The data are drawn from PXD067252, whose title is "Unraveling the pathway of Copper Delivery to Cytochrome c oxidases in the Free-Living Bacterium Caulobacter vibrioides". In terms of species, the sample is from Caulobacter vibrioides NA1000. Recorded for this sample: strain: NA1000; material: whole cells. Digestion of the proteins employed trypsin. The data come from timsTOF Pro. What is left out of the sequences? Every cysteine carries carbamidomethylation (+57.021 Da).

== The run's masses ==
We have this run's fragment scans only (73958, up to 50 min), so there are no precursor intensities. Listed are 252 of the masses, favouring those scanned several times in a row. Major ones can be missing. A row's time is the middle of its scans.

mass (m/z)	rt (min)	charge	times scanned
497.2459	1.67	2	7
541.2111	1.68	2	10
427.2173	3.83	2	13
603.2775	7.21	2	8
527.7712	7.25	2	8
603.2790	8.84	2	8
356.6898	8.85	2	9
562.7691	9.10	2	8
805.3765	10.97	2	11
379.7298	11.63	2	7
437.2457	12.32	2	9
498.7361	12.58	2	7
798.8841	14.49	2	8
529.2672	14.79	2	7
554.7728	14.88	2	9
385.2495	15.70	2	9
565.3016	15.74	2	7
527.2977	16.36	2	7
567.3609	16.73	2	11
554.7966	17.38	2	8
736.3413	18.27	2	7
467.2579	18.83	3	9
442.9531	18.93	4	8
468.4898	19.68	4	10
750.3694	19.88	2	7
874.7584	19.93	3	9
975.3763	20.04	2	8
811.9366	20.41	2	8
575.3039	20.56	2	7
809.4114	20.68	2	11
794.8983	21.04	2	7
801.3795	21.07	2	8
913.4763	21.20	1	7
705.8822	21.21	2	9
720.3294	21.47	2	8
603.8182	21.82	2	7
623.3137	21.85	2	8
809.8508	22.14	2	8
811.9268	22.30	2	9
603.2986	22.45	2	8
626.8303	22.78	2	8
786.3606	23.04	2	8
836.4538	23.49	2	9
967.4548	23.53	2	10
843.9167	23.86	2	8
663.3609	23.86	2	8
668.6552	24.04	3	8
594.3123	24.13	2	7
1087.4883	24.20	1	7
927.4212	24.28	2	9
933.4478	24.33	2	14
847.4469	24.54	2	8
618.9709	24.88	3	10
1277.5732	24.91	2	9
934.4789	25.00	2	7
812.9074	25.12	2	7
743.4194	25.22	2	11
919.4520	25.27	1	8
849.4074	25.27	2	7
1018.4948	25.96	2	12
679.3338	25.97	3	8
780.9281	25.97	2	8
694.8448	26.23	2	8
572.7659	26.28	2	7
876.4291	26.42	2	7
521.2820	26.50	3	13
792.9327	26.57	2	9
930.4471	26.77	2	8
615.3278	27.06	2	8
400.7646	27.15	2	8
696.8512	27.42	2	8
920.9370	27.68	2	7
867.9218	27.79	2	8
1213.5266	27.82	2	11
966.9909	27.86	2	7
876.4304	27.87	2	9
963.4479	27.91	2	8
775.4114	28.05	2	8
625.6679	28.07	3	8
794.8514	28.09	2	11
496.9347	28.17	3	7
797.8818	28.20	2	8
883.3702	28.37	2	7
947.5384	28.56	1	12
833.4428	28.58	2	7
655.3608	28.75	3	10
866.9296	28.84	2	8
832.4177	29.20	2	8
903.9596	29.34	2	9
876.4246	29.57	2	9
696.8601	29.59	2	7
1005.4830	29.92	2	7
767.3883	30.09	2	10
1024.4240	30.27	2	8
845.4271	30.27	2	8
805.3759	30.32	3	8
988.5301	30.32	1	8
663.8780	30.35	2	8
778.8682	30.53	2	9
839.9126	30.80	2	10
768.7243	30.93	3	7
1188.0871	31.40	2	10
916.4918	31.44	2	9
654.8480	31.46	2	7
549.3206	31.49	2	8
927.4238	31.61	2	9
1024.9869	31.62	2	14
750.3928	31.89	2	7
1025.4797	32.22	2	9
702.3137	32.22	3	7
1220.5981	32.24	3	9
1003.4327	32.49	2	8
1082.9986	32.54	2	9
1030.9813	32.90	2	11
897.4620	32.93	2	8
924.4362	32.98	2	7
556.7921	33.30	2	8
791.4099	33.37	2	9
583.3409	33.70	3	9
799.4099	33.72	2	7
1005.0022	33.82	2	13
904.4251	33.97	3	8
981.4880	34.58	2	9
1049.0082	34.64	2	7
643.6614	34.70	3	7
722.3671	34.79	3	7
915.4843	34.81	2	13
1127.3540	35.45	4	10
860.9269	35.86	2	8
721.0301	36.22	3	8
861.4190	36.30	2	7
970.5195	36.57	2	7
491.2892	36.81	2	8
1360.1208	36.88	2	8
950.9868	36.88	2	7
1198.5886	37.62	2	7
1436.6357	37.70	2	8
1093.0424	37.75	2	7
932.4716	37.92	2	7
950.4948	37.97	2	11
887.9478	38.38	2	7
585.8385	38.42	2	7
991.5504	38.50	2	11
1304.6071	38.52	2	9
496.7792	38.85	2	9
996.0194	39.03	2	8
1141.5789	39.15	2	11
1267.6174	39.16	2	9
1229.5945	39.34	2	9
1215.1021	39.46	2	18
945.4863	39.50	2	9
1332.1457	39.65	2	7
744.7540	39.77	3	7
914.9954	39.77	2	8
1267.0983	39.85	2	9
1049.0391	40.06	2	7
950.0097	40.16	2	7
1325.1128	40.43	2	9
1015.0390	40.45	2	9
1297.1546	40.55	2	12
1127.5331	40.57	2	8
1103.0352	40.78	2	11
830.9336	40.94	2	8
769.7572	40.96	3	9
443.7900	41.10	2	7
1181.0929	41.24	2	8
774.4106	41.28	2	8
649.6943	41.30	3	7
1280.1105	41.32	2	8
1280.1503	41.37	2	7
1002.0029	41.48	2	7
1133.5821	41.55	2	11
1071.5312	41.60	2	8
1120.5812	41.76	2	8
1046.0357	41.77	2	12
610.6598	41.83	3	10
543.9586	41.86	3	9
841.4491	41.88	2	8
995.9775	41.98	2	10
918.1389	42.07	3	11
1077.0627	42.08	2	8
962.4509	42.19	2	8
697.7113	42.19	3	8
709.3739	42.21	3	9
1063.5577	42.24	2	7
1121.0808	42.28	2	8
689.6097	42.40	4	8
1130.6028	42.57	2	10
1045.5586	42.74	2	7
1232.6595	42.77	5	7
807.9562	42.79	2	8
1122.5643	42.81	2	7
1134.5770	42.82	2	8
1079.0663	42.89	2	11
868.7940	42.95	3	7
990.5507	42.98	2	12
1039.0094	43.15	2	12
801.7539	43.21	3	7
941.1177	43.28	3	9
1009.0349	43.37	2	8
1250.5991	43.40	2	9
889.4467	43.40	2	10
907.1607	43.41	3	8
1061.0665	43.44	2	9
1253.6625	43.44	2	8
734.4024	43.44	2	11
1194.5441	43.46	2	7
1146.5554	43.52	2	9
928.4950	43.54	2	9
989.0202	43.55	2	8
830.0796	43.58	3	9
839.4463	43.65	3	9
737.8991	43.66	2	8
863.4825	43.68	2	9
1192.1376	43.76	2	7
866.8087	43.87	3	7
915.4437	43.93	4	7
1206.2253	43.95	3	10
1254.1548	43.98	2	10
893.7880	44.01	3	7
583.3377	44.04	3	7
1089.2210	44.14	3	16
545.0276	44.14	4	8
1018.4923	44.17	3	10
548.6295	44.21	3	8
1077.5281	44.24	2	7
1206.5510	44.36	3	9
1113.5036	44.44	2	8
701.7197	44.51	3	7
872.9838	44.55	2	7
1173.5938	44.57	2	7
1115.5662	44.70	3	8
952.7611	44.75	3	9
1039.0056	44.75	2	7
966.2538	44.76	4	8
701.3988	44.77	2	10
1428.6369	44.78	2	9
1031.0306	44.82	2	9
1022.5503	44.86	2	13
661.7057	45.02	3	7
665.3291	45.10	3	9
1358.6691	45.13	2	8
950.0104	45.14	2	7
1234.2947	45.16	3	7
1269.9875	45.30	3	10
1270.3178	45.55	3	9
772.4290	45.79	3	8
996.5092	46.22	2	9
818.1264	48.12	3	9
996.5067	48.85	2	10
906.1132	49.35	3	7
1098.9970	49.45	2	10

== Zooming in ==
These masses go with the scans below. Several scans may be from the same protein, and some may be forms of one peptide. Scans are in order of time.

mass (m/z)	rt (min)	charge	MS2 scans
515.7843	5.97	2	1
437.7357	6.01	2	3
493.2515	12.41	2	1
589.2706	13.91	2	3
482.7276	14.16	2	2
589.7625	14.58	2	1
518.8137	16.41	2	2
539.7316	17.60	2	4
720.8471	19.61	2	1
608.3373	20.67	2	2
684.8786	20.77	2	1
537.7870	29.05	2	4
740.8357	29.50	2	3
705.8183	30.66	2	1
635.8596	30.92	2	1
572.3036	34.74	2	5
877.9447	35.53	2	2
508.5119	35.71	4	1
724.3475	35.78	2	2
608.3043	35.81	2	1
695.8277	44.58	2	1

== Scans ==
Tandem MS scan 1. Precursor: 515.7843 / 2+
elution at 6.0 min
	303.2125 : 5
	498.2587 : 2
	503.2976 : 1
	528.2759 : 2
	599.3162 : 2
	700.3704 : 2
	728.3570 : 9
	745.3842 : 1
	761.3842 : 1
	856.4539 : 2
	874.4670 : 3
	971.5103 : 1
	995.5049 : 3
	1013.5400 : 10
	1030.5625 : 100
Leading candidate: RIEEAEKR (confidence 99%)
Protein: Threonine--tRNA ligase (thrS, B8GZS7)
Ion assignments: y2 (303.2125), y4 (503.2976), b4 (528.2759), b5 (599.3162), b6 (728.3570), y6 (761.3842), b7 (856.4539), y7 (874.4670), p (1030.5625)

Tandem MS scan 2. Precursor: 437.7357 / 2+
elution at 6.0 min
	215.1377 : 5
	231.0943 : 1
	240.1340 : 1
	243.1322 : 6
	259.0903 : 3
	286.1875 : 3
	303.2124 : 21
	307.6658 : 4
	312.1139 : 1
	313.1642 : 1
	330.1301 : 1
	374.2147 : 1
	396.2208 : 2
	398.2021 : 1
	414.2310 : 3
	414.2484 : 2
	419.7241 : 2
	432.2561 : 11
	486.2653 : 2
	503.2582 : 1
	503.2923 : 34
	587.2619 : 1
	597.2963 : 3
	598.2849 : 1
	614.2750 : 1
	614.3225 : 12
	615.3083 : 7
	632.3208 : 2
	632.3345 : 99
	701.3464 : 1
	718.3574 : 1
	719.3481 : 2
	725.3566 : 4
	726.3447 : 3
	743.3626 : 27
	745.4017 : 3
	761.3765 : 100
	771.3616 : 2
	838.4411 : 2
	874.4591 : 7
Compared with scan 1, this peptide measures about 156.10 Da lighter. The peaks in common include that scan's y2, y4 and y6.
Leading candidate: IEEAEKR (confidence 99%)
Protein: Threonine--tRNA ligase (thrS, B8GZS7)
Ion assignments: a2 (215.1377), b2 (243.1322), internal EE (259.0903), y2-NH3 (286.1875), y2 (303.2124), y5-H2O++ (307.6658), internal EEA (330.1301), y3-H2O (414.2484), y3 (432.2561), y4-NH3 (486.2653), y4 (503.2923), y5-H2O (614.3225), y5-NH3 (615.3083), y5 (632.3345), y6-H2O (743.3626), y6 (761.3765), p (874.4591)

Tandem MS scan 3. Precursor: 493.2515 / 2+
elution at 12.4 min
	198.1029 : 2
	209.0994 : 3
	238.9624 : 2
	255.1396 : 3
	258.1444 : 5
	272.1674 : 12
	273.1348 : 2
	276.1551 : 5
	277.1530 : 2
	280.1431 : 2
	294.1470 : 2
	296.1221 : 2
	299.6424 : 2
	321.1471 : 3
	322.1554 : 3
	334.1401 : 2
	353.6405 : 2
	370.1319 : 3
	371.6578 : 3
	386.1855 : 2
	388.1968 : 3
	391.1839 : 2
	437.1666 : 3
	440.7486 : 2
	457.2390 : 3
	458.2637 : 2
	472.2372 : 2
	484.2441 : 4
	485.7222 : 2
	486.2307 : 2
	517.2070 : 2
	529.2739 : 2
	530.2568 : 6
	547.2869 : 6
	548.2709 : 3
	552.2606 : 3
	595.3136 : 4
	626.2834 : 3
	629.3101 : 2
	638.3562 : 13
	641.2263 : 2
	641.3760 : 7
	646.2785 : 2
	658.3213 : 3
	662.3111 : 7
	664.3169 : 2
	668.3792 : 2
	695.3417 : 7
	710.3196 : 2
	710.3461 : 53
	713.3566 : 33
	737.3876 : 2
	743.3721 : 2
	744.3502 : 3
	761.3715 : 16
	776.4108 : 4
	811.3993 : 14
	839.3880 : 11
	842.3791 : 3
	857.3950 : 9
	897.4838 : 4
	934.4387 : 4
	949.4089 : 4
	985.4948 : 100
Leading candidate: [-18.0106]-EIVDRDEK (confidence 75%); or other (confidence 25%)
Protein: Threonine--tRNA ligase (thrS, B8GZS7), if the peptide is right
Ion assignments: y2-H2O (258.1444), y2 (276.1551), y3 (391.1839), p-H2O++ (484.2441), internal VDRD (486.2307), y4-H2O (529.2739), y4-NH3 (530.2568), y4 (547.2869), b5 (595.3136), y5 (662.3111), b6 (710.3461), y6-H2O (743.3721), y6-NH3 (744.3502), y6 (761.3715), a7 (811.3993), b7 (839.3880), p (985.4948)

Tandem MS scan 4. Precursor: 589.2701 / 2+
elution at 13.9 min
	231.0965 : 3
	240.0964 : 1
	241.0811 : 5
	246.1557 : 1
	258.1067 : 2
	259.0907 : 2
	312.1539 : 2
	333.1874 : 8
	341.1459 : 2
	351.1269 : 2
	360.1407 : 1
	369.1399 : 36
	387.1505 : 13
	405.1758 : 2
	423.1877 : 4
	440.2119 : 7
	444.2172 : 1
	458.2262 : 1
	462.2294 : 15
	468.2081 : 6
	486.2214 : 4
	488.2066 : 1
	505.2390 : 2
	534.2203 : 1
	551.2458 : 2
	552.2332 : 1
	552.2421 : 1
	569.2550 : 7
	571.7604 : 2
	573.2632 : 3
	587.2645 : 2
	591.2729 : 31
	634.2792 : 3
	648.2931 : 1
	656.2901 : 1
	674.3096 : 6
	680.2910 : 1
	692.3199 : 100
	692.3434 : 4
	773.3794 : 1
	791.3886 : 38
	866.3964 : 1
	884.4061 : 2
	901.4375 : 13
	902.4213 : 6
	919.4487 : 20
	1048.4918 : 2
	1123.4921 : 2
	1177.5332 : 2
Leading candidate: EEQVTEESAR (confidence 99%)
Protein: Threonine--tRNA ligase (thrS, B8GZS7)
Ion assignments: a2 (231.0965), internal EQ-H2O (240.0964), b2-H2O (241.0811), y2 (246.1557), internal EQ (258.1067), b2 (259.0907), y3 (333.1874), internal TEE (360.1407), b3-H2O (369.1399), b3 (387.1505), y4-H2O (444.2172), a4 (458.2262), y4 (462.2294), b4-H2O (468.2081), b4 (486.2214), b5-H2O (569.2550), y5-H2O (573.2632), b5 (587.2645), y5 (591.2729), y6-H2O (674.3096), y6 (692.3199), y7-H2O (773.3794), y7 (791.3886), y8-H2O (901.4375), y8-NH3 (902.4213), y8 (919.4487), y9 (1048.4918), p (1177.5332)

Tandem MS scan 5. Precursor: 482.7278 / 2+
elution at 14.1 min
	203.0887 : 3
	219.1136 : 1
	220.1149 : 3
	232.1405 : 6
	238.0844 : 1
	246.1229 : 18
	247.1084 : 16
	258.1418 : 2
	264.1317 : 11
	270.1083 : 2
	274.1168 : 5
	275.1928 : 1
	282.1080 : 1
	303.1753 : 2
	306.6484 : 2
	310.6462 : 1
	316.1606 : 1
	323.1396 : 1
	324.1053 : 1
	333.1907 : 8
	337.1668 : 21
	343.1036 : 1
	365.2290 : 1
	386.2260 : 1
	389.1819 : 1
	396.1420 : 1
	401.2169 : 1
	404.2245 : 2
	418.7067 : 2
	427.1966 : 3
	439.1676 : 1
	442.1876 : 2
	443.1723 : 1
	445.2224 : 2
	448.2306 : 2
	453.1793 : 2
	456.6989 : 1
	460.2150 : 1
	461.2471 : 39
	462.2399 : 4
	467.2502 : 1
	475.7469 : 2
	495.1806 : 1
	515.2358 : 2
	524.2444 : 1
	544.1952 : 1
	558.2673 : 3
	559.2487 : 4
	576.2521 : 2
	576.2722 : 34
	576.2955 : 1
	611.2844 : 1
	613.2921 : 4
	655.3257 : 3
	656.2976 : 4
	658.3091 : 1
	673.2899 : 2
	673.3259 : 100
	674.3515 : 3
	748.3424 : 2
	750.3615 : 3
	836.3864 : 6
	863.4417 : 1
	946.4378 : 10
Leading candidate: QYPDGATGR (confidence 99%)
Protein: Threonine--tRNA ligase (thrS, B8GZS7)
Ion assignments: y2 (232.1405), a2 (264.1317), internal PDG (270.1083), b2-H2O (274.1168), y3-NH3 (316.1606), y3 (333.1907), y7++ (337.1668), b3 (389.1819), y4 (404.2245), y5 (461.2471), y6-H2O (558.2673), y6-NH3 (559.2487), y6 (576.2722), y7-NH3 (656.2976), y7 (673.3259), y8 (836.3864)

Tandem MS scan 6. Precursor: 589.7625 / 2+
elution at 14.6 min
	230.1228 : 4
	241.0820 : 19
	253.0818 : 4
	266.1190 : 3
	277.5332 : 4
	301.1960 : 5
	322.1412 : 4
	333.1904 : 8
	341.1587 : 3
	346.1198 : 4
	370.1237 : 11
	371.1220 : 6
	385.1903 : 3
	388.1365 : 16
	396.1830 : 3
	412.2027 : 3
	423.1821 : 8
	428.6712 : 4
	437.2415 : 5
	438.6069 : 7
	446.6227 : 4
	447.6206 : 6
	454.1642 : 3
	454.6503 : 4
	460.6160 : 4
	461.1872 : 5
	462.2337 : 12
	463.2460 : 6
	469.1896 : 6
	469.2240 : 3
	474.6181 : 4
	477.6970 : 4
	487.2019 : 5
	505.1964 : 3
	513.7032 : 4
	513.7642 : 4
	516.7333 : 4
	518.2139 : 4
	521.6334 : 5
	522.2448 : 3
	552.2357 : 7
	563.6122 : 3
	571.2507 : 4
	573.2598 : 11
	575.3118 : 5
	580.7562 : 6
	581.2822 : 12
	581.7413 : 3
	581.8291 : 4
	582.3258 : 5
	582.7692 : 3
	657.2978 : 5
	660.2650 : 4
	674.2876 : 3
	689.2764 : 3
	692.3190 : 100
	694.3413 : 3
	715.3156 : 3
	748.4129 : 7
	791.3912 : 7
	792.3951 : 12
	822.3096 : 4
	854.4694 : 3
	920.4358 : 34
Against scan 4, this peptide measures about 0.98 Da heavier. Shared peaks include that scan's y3, y4, y6 and y7. Shifted by that mass: that scan's b3 to 388.1365, b4 to 487.2019, y8 to 920.4358.
Leading candidate: EEQ[+0.9840]VTEESAR (confidence 99%)
Protein: Threonine--tRNA ligase (thrS, B8GZS7)
Ion assignments: b2-H2O (241.0820), y3 (333.1904), b3-H2O (370.1237), b3 (388.1365), y4 (462.2337), b4-H2O (469.1896), b4 (487.2019), y9-NH3++ (516.7333), y5-H2O (573.2598), p-H2O++ (580.7562), y6 (692.3190), y7 (791.3912), y8 (920.4358)

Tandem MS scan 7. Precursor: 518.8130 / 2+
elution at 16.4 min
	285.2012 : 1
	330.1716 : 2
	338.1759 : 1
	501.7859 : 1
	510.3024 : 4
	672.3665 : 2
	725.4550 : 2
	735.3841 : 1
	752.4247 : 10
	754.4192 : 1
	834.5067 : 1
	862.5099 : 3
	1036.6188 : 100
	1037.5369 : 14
Leading candidate: KRPVMLHR (confidence 90%)
Protein: Threonine--tRNA ligase (thrS, B8GZS7)
Ion assignments: b2 (285.2012), p-NH3++ (510.3024), b6 (725.4550), y6-NH3 (735.3841), y6 (752.4247), b7 (862.5099), p (1036.6188)

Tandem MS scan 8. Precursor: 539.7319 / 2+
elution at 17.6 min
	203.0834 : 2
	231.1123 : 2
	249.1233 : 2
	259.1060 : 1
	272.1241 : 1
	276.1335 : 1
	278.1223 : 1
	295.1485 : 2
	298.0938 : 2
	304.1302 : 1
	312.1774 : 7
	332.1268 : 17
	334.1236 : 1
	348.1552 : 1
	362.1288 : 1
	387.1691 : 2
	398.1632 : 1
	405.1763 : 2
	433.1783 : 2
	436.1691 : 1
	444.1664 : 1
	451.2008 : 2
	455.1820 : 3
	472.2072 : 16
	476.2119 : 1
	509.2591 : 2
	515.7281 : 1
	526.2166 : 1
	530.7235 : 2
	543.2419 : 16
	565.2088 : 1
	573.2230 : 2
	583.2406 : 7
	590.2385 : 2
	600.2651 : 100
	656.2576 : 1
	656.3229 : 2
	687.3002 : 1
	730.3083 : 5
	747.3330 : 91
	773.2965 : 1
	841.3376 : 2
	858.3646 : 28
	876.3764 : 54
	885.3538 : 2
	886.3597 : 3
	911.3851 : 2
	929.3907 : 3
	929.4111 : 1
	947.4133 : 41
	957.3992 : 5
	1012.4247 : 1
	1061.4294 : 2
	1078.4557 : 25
Leading candidate: MAEFGACHR (confidence 99%)
Protein: Threonine--tRNA ligase (thrS, B8GZS7)
Ion assignments: b2 (203.0834), y4++ (272.1241), internal FGA (276.1335), y2-NH3 (295.1485), internal CH (298.0938), a3 (304.1302), y2 (312.1774), b3 (332.1268), internal AEF (348.1552), internal AEFG (405.1763), y3-NH3 (455.1820), y3 (472.2072), y4-NH3 (526.2166), p-H2O++ (530.7235), y4 (543.2419), y5-NH3 (583.2406), y5 (600.2651), y6-NH3 (730.3083), y6 (747.3330), y7-H2O (858.3646), y7 (876.3764), y8 (947.4133), p (1078.4557)

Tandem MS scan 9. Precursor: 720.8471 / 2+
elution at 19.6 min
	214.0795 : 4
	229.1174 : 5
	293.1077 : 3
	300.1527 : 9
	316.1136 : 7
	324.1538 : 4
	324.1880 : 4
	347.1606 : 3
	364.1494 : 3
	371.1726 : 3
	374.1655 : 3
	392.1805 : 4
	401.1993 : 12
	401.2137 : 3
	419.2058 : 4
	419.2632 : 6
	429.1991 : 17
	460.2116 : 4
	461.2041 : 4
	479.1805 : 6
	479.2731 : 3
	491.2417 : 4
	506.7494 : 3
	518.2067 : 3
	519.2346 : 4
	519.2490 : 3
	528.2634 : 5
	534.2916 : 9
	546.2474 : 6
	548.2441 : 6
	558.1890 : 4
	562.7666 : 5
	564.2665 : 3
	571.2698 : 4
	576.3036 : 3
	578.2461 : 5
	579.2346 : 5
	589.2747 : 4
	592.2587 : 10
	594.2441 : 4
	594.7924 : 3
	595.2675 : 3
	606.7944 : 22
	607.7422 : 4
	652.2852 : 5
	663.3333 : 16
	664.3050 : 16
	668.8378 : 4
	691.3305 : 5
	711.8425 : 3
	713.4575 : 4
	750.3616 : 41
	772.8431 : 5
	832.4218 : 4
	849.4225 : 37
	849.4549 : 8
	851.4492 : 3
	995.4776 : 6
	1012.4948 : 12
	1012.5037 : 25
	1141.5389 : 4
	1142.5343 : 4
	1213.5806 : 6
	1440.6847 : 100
Leading candidate: LDAEYVSEDGSKK (confidence 99%)
Protein: Threonine--tRNA ligase (thrS, B8GZS7)
Ion assignments: b2 (229.1174), b3 (300.1527), internal DAE (316.1136), internal AEY (364.1494), internal EYV (392.1805), y4 (419.2632), b4 (429.1991), internal DAEY (479.1805), y9++ (506.7494), y5 (534.2916), y10-NH3++ (562.7666), a5 (564.2665), y10++ (571.2698), b5 (592.2587), y11++ (606.7944), y6 (663.3333), y12++ (664.3050), b6 (691.3305), p-H2O++ (711.8425), y7 (750.3616), y8 (849.4225), y9-NH3 (995.4776), y9 (1012.4948), y10 (1141.5389), y10 isotope (1142.5343), p (1440.6847)

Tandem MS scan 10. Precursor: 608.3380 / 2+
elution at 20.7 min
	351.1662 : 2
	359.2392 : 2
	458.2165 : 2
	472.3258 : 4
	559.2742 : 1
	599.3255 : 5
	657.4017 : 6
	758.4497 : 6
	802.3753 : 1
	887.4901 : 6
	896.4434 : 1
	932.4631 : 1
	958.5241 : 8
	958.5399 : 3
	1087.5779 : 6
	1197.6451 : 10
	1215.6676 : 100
Leading candidate: KEAETGQLALR (confidence 99%)
Protein: Threonine--tRNA ligase (thrS, B8GZS7)
Ion assignments: y3 (359.2392), b4 (458.2165), y4 (472.3258), b5 (559.2742), p-H2O++ (599.3255), y6 (657.4017), y7 (758.4497), y8 (887.4901), y9 (958.5241), y10 (1087.5779), p (1215.6676)

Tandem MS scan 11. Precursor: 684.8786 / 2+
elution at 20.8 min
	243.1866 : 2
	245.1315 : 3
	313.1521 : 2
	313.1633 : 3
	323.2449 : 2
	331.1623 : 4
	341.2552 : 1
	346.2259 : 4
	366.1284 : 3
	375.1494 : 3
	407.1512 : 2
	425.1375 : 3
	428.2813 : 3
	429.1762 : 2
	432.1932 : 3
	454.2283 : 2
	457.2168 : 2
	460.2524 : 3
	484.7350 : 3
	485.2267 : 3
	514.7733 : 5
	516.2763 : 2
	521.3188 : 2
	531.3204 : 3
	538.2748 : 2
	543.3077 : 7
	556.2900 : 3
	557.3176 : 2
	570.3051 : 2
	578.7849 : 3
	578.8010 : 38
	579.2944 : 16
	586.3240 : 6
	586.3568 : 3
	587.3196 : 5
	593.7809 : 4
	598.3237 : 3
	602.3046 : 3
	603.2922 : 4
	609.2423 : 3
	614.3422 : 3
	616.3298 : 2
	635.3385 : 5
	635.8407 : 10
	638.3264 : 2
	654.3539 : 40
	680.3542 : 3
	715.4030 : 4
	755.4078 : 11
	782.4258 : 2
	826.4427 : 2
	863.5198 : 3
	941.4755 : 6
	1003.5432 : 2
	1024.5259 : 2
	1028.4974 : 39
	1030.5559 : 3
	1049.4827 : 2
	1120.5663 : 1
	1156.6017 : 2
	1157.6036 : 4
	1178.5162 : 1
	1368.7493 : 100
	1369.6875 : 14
Leading candidate: VLKSDATPPDVAR (confidence 99%)
Protein: Threonine--tRNA ligase (thrS, B8GZS7)
Ion assignments: internal KSD-H2O (313.1521), b3-H2O (323.2449), internal KSD (331.1623), b3 (341.2552), internal SDAT (375.1494), b4 (428.2813), y4 (460.2524), b5 (543.3077), y11++ (578.8010), a6 (586.3568), b6 (614.3422), y12++ (635.3385), y6 (654.3539), b7 (715.4030), y7 (755.4078), y8 (826.4427), y9 (941.4755), b10 (1024.5259), y10 (1028.4974), y11 (1156.6017), p (1368.7493)

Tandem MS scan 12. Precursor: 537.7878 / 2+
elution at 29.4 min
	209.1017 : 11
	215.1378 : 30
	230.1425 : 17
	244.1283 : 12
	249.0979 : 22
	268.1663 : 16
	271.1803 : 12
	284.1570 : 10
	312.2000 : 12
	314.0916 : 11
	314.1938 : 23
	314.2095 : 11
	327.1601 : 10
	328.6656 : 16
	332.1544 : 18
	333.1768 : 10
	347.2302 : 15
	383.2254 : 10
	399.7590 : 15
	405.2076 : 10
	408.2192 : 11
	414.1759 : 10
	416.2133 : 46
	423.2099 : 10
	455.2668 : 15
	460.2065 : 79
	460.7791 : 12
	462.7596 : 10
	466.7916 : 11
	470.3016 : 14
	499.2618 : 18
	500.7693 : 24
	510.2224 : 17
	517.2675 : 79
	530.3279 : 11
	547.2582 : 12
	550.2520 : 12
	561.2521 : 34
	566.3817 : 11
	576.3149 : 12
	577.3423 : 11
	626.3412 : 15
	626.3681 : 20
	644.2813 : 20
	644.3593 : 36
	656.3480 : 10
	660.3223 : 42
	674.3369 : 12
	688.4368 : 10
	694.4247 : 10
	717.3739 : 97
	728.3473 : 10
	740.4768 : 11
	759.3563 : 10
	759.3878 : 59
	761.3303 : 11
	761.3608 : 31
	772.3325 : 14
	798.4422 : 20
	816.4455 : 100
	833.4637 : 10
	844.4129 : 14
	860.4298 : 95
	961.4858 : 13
Leading candidate: no confident match

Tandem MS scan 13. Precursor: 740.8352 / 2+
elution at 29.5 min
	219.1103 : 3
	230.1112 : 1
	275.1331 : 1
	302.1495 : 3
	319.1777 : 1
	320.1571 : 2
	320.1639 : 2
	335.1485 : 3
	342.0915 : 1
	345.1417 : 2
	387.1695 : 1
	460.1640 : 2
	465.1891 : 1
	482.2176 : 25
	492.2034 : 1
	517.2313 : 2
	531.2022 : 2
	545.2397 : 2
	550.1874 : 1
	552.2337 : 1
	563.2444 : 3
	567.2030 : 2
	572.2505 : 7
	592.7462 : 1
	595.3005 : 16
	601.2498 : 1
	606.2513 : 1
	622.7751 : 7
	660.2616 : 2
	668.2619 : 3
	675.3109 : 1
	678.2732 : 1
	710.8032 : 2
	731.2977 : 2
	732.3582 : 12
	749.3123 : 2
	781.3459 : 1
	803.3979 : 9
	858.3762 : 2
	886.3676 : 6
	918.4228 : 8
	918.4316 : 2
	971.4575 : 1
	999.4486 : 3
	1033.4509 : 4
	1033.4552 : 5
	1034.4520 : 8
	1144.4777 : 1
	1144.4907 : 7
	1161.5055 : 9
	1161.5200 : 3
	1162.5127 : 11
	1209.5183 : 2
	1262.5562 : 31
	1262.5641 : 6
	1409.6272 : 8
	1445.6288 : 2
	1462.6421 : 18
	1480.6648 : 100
Leading candidate: AFTQDDAHIFCR (confidence 99%)
Protein: Threonine--tRNA ligase (thrS, B8GZS7)
Ion assignments: b2 (219.1103), internal TQ (230.1112), b3-H2O (302.1495), b3 (320.1571), y2 (335.1485), internal TQD (345.1417), internal TQDD (460.1640), y3-NH3 (465.1891), y3 (482.2176), y8++ (517.2313), b5-H2O (545.2397), b5 (563.2444), y9-H2O++ (572.2505), y4 (595.3005), y10-H2O++ (622.7751), b6-H2O (660.2616), b6 (678.2732), b7-H2O (731.2977), y5 (732.3582), b7 (749.3123), y6 (803.3979), a8 (858.3762), b8 (886.3676), y7 (918.4228), a9 (971.4575), b9 (999.4486), y8 (1033.4509), y9-NH3 (1144.4777), y9 (1161.5055), y9 isotope (1162.5127), y10 (1262.5562), y11 (1409.6272), p (1480.6648)

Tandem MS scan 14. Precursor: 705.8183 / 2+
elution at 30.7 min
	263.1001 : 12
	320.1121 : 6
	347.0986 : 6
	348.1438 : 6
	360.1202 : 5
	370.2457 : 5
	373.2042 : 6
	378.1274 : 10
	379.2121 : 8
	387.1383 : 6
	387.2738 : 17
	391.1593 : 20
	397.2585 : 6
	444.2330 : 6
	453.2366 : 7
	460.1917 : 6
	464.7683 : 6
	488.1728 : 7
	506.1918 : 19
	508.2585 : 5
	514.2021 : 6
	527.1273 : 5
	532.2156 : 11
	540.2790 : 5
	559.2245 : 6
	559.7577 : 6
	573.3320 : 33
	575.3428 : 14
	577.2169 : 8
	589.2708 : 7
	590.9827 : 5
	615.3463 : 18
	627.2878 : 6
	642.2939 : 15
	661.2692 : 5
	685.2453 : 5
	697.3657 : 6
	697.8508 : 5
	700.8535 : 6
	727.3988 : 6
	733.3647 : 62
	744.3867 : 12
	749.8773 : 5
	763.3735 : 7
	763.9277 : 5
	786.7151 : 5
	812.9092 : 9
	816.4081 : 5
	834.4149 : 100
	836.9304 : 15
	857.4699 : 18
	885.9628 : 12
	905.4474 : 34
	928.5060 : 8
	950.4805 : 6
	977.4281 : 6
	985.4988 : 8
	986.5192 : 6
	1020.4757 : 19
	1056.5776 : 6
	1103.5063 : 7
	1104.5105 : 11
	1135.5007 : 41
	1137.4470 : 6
Leading candidate: AGFDDATCGELVR (confidence 99%)
Protein: ER-bound oxygenase mpaB/mpaB'/Rubber oxygenase catalytic domain-containing protein (CCNA_00958, A0A0H3C887)
Ion assignments: internal FD (263.1001), internal CGE (347.0986), y3-NH3 (370.2457), internal FDD (378.1274), y3 (387.2738), b4 (391.1593), b5-H2O (488.1728), b5 (506.1918), y5 (573.3320), b6 (577.2169), y6 (733.3647), y7-H2O (816.4081), y7 (834.4149), y8 (905.4474), y9 (1020.4757), y10 (1135.5007), b11 (1137.4470)

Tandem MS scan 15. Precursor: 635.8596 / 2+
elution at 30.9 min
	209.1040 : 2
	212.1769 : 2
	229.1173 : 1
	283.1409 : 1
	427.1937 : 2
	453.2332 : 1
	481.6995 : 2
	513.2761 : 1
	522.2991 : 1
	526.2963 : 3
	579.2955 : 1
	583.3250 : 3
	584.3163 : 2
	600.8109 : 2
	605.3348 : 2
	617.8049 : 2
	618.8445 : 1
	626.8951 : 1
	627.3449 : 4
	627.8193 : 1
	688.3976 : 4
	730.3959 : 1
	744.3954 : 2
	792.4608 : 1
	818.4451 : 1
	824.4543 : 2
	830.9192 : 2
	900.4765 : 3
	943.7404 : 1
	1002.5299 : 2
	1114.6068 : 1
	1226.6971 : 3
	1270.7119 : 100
Leading candidate: RLTPDLLTGER (confidence 90%)
Protein: Threonine--tRNA ligase (thrS, B8GZS7)
Ion assignments: b5 (583.3250), p-NH3++ (627.3449), y6 (688.3976), b7-NH3 (792.4608), y8 (900.4765), y10 (1114.6068), p (1270.7119)

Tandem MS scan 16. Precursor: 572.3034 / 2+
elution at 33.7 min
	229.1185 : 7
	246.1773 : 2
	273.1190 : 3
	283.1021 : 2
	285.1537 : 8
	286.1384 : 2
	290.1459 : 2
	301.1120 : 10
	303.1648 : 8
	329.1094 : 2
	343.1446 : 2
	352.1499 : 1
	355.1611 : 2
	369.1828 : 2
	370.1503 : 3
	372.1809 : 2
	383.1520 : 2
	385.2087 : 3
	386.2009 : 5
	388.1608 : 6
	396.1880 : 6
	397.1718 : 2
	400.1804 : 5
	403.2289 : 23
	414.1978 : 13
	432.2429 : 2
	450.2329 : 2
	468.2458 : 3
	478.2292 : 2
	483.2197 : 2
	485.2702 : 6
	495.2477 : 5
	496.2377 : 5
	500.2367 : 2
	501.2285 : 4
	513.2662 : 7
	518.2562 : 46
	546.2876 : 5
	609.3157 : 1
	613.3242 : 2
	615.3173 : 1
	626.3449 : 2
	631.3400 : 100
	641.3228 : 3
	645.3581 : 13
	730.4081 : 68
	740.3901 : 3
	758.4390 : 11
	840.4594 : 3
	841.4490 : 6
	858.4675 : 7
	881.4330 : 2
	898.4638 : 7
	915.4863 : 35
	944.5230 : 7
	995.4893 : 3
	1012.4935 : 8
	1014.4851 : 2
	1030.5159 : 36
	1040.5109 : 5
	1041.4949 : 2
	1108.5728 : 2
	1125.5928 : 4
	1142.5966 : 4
Leading candidate: LDGQVLDLDR (confidence 99%)
Protein: Threonine--tRNA ligase (thrS, B8GZS7)
Ion assignments: b2 (229.1185), y2-NH3 (273.1190), internal GQV (285.1537), b3 (286.1384), y2 (290.1459), internal DGQ (301.1120), y3-NH3 (386.2009), b4-H2O (396.1880), b4-NH3 (397.1718), internal DGQV (400.1804), y3 (403.2289), b4 (414.1978), a5 (485.2702), b5-NH3 (496.2377), y4-NH3 (501.2285), b5 (513.2662), y4 (518.2562), y5-H2O (613.3242), b6 (626.3449), y5 (631.3400), y6 (730.4081), y7-H2O (840.4594), y7 (858.4675), y8-NH3 (898.4638), y8 (915.4863), y9 (1030.5159)
Likely interfering peptide: NSWLVNADVK (2+), giving b3 (388.1608), y4 (432.2429), y5 (546.2876), y6 (645.3581), y7 (758.4390), y8 (944.5230)

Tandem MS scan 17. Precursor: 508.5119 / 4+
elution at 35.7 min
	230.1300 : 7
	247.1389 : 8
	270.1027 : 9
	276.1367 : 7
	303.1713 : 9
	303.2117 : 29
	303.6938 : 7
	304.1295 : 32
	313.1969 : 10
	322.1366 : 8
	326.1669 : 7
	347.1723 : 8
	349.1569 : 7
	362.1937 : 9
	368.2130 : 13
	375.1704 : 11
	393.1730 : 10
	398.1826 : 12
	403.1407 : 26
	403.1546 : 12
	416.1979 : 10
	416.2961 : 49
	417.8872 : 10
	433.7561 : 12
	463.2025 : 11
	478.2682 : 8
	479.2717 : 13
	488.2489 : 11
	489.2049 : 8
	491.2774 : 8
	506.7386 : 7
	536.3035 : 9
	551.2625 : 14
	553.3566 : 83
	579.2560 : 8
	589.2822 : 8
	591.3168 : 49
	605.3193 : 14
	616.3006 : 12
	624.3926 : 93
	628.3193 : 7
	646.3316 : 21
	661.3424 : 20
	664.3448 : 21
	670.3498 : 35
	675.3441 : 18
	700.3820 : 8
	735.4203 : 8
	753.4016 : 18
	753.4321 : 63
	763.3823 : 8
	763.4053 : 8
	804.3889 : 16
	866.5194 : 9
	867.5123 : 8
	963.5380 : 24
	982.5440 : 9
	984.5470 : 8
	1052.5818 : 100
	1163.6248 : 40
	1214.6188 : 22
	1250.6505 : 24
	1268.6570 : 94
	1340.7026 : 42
Leading candidate: IYGTAWASEADLEAHLKR (confidence 99%)
Protein: Threonine--tRNA ligase (thrS, B8GZS7)
Ion assignments: y2 (303.2117), internal YGT-H2O (304.1295), internal YGT (322.1366), y6-H2O++ (368.2130), internal YGTA (393.1730), y3 (416.2961), b5-H2O (488.2489), y8++ (491.2774), y4 (553.3566), y10++ (591.3168), y5 (624.3926), y12-H2O++ (661.3424), y12++ (670.3498), y6-H2O (735.4203), y6 (753.4321), b7 (763.3823), y7 (866.5194), y8-H2O (963.5380), y9 (1052.5818), y10-H2O (1163.6248), y11-H2O (1250.6505), y11 (1268.6570)

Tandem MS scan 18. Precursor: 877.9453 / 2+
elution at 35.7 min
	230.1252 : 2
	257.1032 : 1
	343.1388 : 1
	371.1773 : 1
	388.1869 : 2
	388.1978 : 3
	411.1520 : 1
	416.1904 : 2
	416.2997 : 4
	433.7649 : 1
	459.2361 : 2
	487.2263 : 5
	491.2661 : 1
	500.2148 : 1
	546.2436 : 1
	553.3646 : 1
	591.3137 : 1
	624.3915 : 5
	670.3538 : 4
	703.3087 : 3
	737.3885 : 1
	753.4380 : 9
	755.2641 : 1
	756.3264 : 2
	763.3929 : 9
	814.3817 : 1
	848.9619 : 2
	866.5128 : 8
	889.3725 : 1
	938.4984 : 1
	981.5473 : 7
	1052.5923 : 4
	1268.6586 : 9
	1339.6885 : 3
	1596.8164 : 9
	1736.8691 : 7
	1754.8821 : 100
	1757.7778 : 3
Compared with scan 17, this peptide measures about 276.14 Da lighter. Shared peaks include that scan's y4, y5, y6, y7, y9, y10++, y11 and y12++.
Leading candidate: GTAWASEADLEAHLKR (confidence 99%)
Protein: Threonine--tRNA ligase (thrS, B8GZS7)
Ion assignments: a4 (388.1978), b4 (416.1904), y3 (416.2997), a5 (459.2361), b5 (487.2263), y4 (553.3646), y10++ (591.3137), y5 (624.3915), y12++ (670.3538), b7 (703.3087), y6 (753.4380), b8-H2O (756.3264), y13++ (763.3929), y7 (866.5128), b9 (889.3725), y8 (981.5473), y9 (1052.5923), y11 (1268.6586), y12 (1339.6885), y14 (1596.8164), p (1754.8821)

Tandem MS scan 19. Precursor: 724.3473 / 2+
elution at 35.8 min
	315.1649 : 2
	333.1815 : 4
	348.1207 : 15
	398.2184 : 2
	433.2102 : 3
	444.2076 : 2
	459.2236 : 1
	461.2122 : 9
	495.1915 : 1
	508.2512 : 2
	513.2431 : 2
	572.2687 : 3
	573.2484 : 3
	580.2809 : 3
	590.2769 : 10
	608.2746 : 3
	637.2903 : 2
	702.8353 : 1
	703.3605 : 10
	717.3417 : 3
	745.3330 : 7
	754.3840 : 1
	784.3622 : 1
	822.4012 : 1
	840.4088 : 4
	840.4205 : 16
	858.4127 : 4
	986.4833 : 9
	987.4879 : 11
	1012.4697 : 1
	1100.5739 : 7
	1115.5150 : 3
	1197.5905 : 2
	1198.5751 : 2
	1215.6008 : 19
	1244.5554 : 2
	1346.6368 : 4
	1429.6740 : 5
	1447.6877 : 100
Leading candidate: TMDLFHIQEEGK (confidence 99%)
Protein: Threonine--tRNA ligase (thrS, B8GZS7)
Ion assignments: y3-H2O (315.1649), b3 (348.1207), internal LFH (398.2184), y4-H2O (444.2076), internal HIQE (508.2512), internal DLFH (513.2431), y5-H2O (572.2687), y5-NH3 (573.2484), a5 (580.2809), y5 (590.2769), b5 (608.2746), y6 (703.3605), a6 (717.3417), b6 (745.3330), y7-H2O (822.4012), b7-H2O (840.4088), y7 (840.4205), b7 (858.4127), b8 (986.4833), y8 (987.4879), y9 (1100.5739), b9 (1115.5150), y10-H2O (1197.5905), y10-NH3 (1198.5751), y10 (1215.6008), b10 (1244.5554), y11 (1346.6368), p (1447.6877)

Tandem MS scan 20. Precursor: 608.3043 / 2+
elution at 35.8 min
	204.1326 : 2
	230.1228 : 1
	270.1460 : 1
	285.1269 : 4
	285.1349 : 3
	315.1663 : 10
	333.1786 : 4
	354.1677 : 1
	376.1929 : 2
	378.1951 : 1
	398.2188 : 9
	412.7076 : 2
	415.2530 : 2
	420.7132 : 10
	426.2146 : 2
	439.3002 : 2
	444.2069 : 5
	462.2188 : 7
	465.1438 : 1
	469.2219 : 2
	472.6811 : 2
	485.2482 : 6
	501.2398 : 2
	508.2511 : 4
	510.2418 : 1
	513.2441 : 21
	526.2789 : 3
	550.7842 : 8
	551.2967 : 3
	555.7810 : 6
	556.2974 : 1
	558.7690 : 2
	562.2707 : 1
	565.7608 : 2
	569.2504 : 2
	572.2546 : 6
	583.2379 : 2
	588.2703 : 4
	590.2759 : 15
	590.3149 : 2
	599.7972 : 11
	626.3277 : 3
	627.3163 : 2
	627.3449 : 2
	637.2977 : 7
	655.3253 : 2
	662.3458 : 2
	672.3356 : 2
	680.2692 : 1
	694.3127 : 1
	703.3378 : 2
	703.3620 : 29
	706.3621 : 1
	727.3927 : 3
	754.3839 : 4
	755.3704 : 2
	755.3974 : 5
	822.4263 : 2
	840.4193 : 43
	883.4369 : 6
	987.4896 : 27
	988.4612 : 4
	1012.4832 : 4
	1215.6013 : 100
Against scan 19, this peptide measures about 232.09 Da lighter. The peaks in common include that scan's y5, y6, y7 and y8. Shifted by that mass: that scan's b6 to 513.2441 (b4 here), b7 to 626.3277 (b5 here), b8 to 754.3839 (b6 here), b9 to 883.4369 (b7 here), b10 to 1012.4832 (b8 here).
Leading candidate: DLFHIQEEGK (confidence 99%)
Protein: Threonine--tRNA ligase (thrS, B8GZS7)
Ion assignments: y2 (204.1326), internal FH (285.1349), y3-H2O (315.1663), y3 (333.1786), internal LFH (398.2188), y7++ (420.7132), y4-H2O (444.2069), y4 (462.2188), y8-H2O++ (485.2482), internal HIQE (508.2511), b4 (513.2441), internal FHIQ (526.2789), y9++ (550.7842), y5 (590.2759), p-NH3++ (599.7972), b5 (626.3277), y6 (703.3620), b6 (754.3839), y7 (840.4193), b7 (883.4369), y8 (987.4896), b8 (1012.4832), p (1215.6013)

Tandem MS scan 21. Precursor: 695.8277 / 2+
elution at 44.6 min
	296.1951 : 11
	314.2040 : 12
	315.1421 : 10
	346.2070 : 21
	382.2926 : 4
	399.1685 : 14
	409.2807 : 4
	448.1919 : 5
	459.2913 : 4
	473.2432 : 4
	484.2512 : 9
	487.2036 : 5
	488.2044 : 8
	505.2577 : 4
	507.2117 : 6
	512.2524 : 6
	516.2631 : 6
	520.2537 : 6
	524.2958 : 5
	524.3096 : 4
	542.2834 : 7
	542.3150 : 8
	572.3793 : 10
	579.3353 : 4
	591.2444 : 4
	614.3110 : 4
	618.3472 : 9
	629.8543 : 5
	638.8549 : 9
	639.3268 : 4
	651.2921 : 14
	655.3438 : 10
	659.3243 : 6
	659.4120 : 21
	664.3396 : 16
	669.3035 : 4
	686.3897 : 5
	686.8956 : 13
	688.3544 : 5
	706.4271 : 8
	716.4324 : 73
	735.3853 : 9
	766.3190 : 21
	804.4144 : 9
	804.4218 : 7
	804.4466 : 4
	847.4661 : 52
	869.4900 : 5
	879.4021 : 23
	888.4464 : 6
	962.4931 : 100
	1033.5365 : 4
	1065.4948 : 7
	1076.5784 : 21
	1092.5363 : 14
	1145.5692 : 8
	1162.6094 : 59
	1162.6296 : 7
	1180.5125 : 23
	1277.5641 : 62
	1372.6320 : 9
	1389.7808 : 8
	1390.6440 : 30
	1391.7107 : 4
Leading candidate: IPDWLDMDMVR (confidence 99%)
Protein: ER-bound oxygenase mpaB/mpaB'/Rubber oxygenase catalytic domain-containing protein (CCNA_00958, A0A0H3C887)
Ion assignments: a4 (484.2512), b4 (512.2524), y4 (520.2537), y5 (651.2921), y6 (766.3190), y7 (879.4021), y8 (1065.4948), y9 (1180.5125), y10 (1277.5641), p (1390.6440)
Likely interfering peptide: LLSLDMGSLIAGAK (2+), giving y4 (346.2070), y5 (459.2913), b5 (542.3150), y6 (572.3793), y7 (659.4120), y8 (716.4324), y9 (847.4661), y10 (962.4931), y12 (1162.6094)

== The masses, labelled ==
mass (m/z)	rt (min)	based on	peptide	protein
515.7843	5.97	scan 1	RIEEAEKR	thrS
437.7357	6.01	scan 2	IEEAEKR	thrS
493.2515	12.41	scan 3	[-18.0106]-EIVDRDEK (uncertain)	thrS, if the peptide is right
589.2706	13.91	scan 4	EEQVTEESAR	thrS
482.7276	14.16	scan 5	QYPDGATGR	thrS
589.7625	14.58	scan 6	EEQ[+0.9840]VTEESAR	thrS
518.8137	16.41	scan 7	KRPVMLHR	thrS
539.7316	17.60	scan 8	MAEFGACHR	thrS
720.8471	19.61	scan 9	LDAEYVSEDGSKK	thrS
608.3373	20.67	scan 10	KEAETGQLALR	thrS
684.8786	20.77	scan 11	VLKSDATPPDVAR	thrS
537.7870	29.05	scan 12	unknown	-
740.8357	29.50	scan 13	AFTQDDAHIFCR	thrS
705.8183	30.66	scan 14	AGFDDATCGELVR	ER-bound oxygenase mpaB/mpaB'/Rubber oxygenase catalytic domain-containing protein (A0A0H3C887)
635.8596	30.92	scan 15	RLTPDLLTGER	thrS
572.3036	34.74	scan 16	LDGQVLDLDR	thrS
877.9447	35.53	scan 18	GTAWASEADLEAHLKR	thrS
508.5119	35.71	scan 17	IYGTAWASEADLEAHLKR	thrS
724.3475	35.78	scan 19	TMDLFHIQEEGK	thrS
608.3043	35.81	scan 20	DLFHIQEEGK	thrS
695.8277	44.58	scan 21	IPDWLDMDMVR	ER-bound oxygenase mpaB/mpaB'/Rubber oxygenase catalytic domain-containing protein (A0A0H3C887)

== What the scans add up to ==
- Scans 1, 2, 4, 5, 6, 7, 8, 9, 10, 11, 13, 15, 16, 17, 18, 19 and 20: 16 peptides of Threonine--tRNA ligase (thrS, B8GZS7). These scans cover residues 13-21, 40-60, 223-247, 255-266, 361-369, 384-405, 499-518, 605-615 and 633-645 of its 655 residues. Scan 3 may belong here too.
- Scans 14 and 21: 2 peptides of ER-bound oxygenase mpaB/mpaB'/Rubber oxygenase catalytic domain-containing protein (CCNA_00958, A0A0H3C887). These scans cover residues 118-128 and 307-319 of its 440 residues.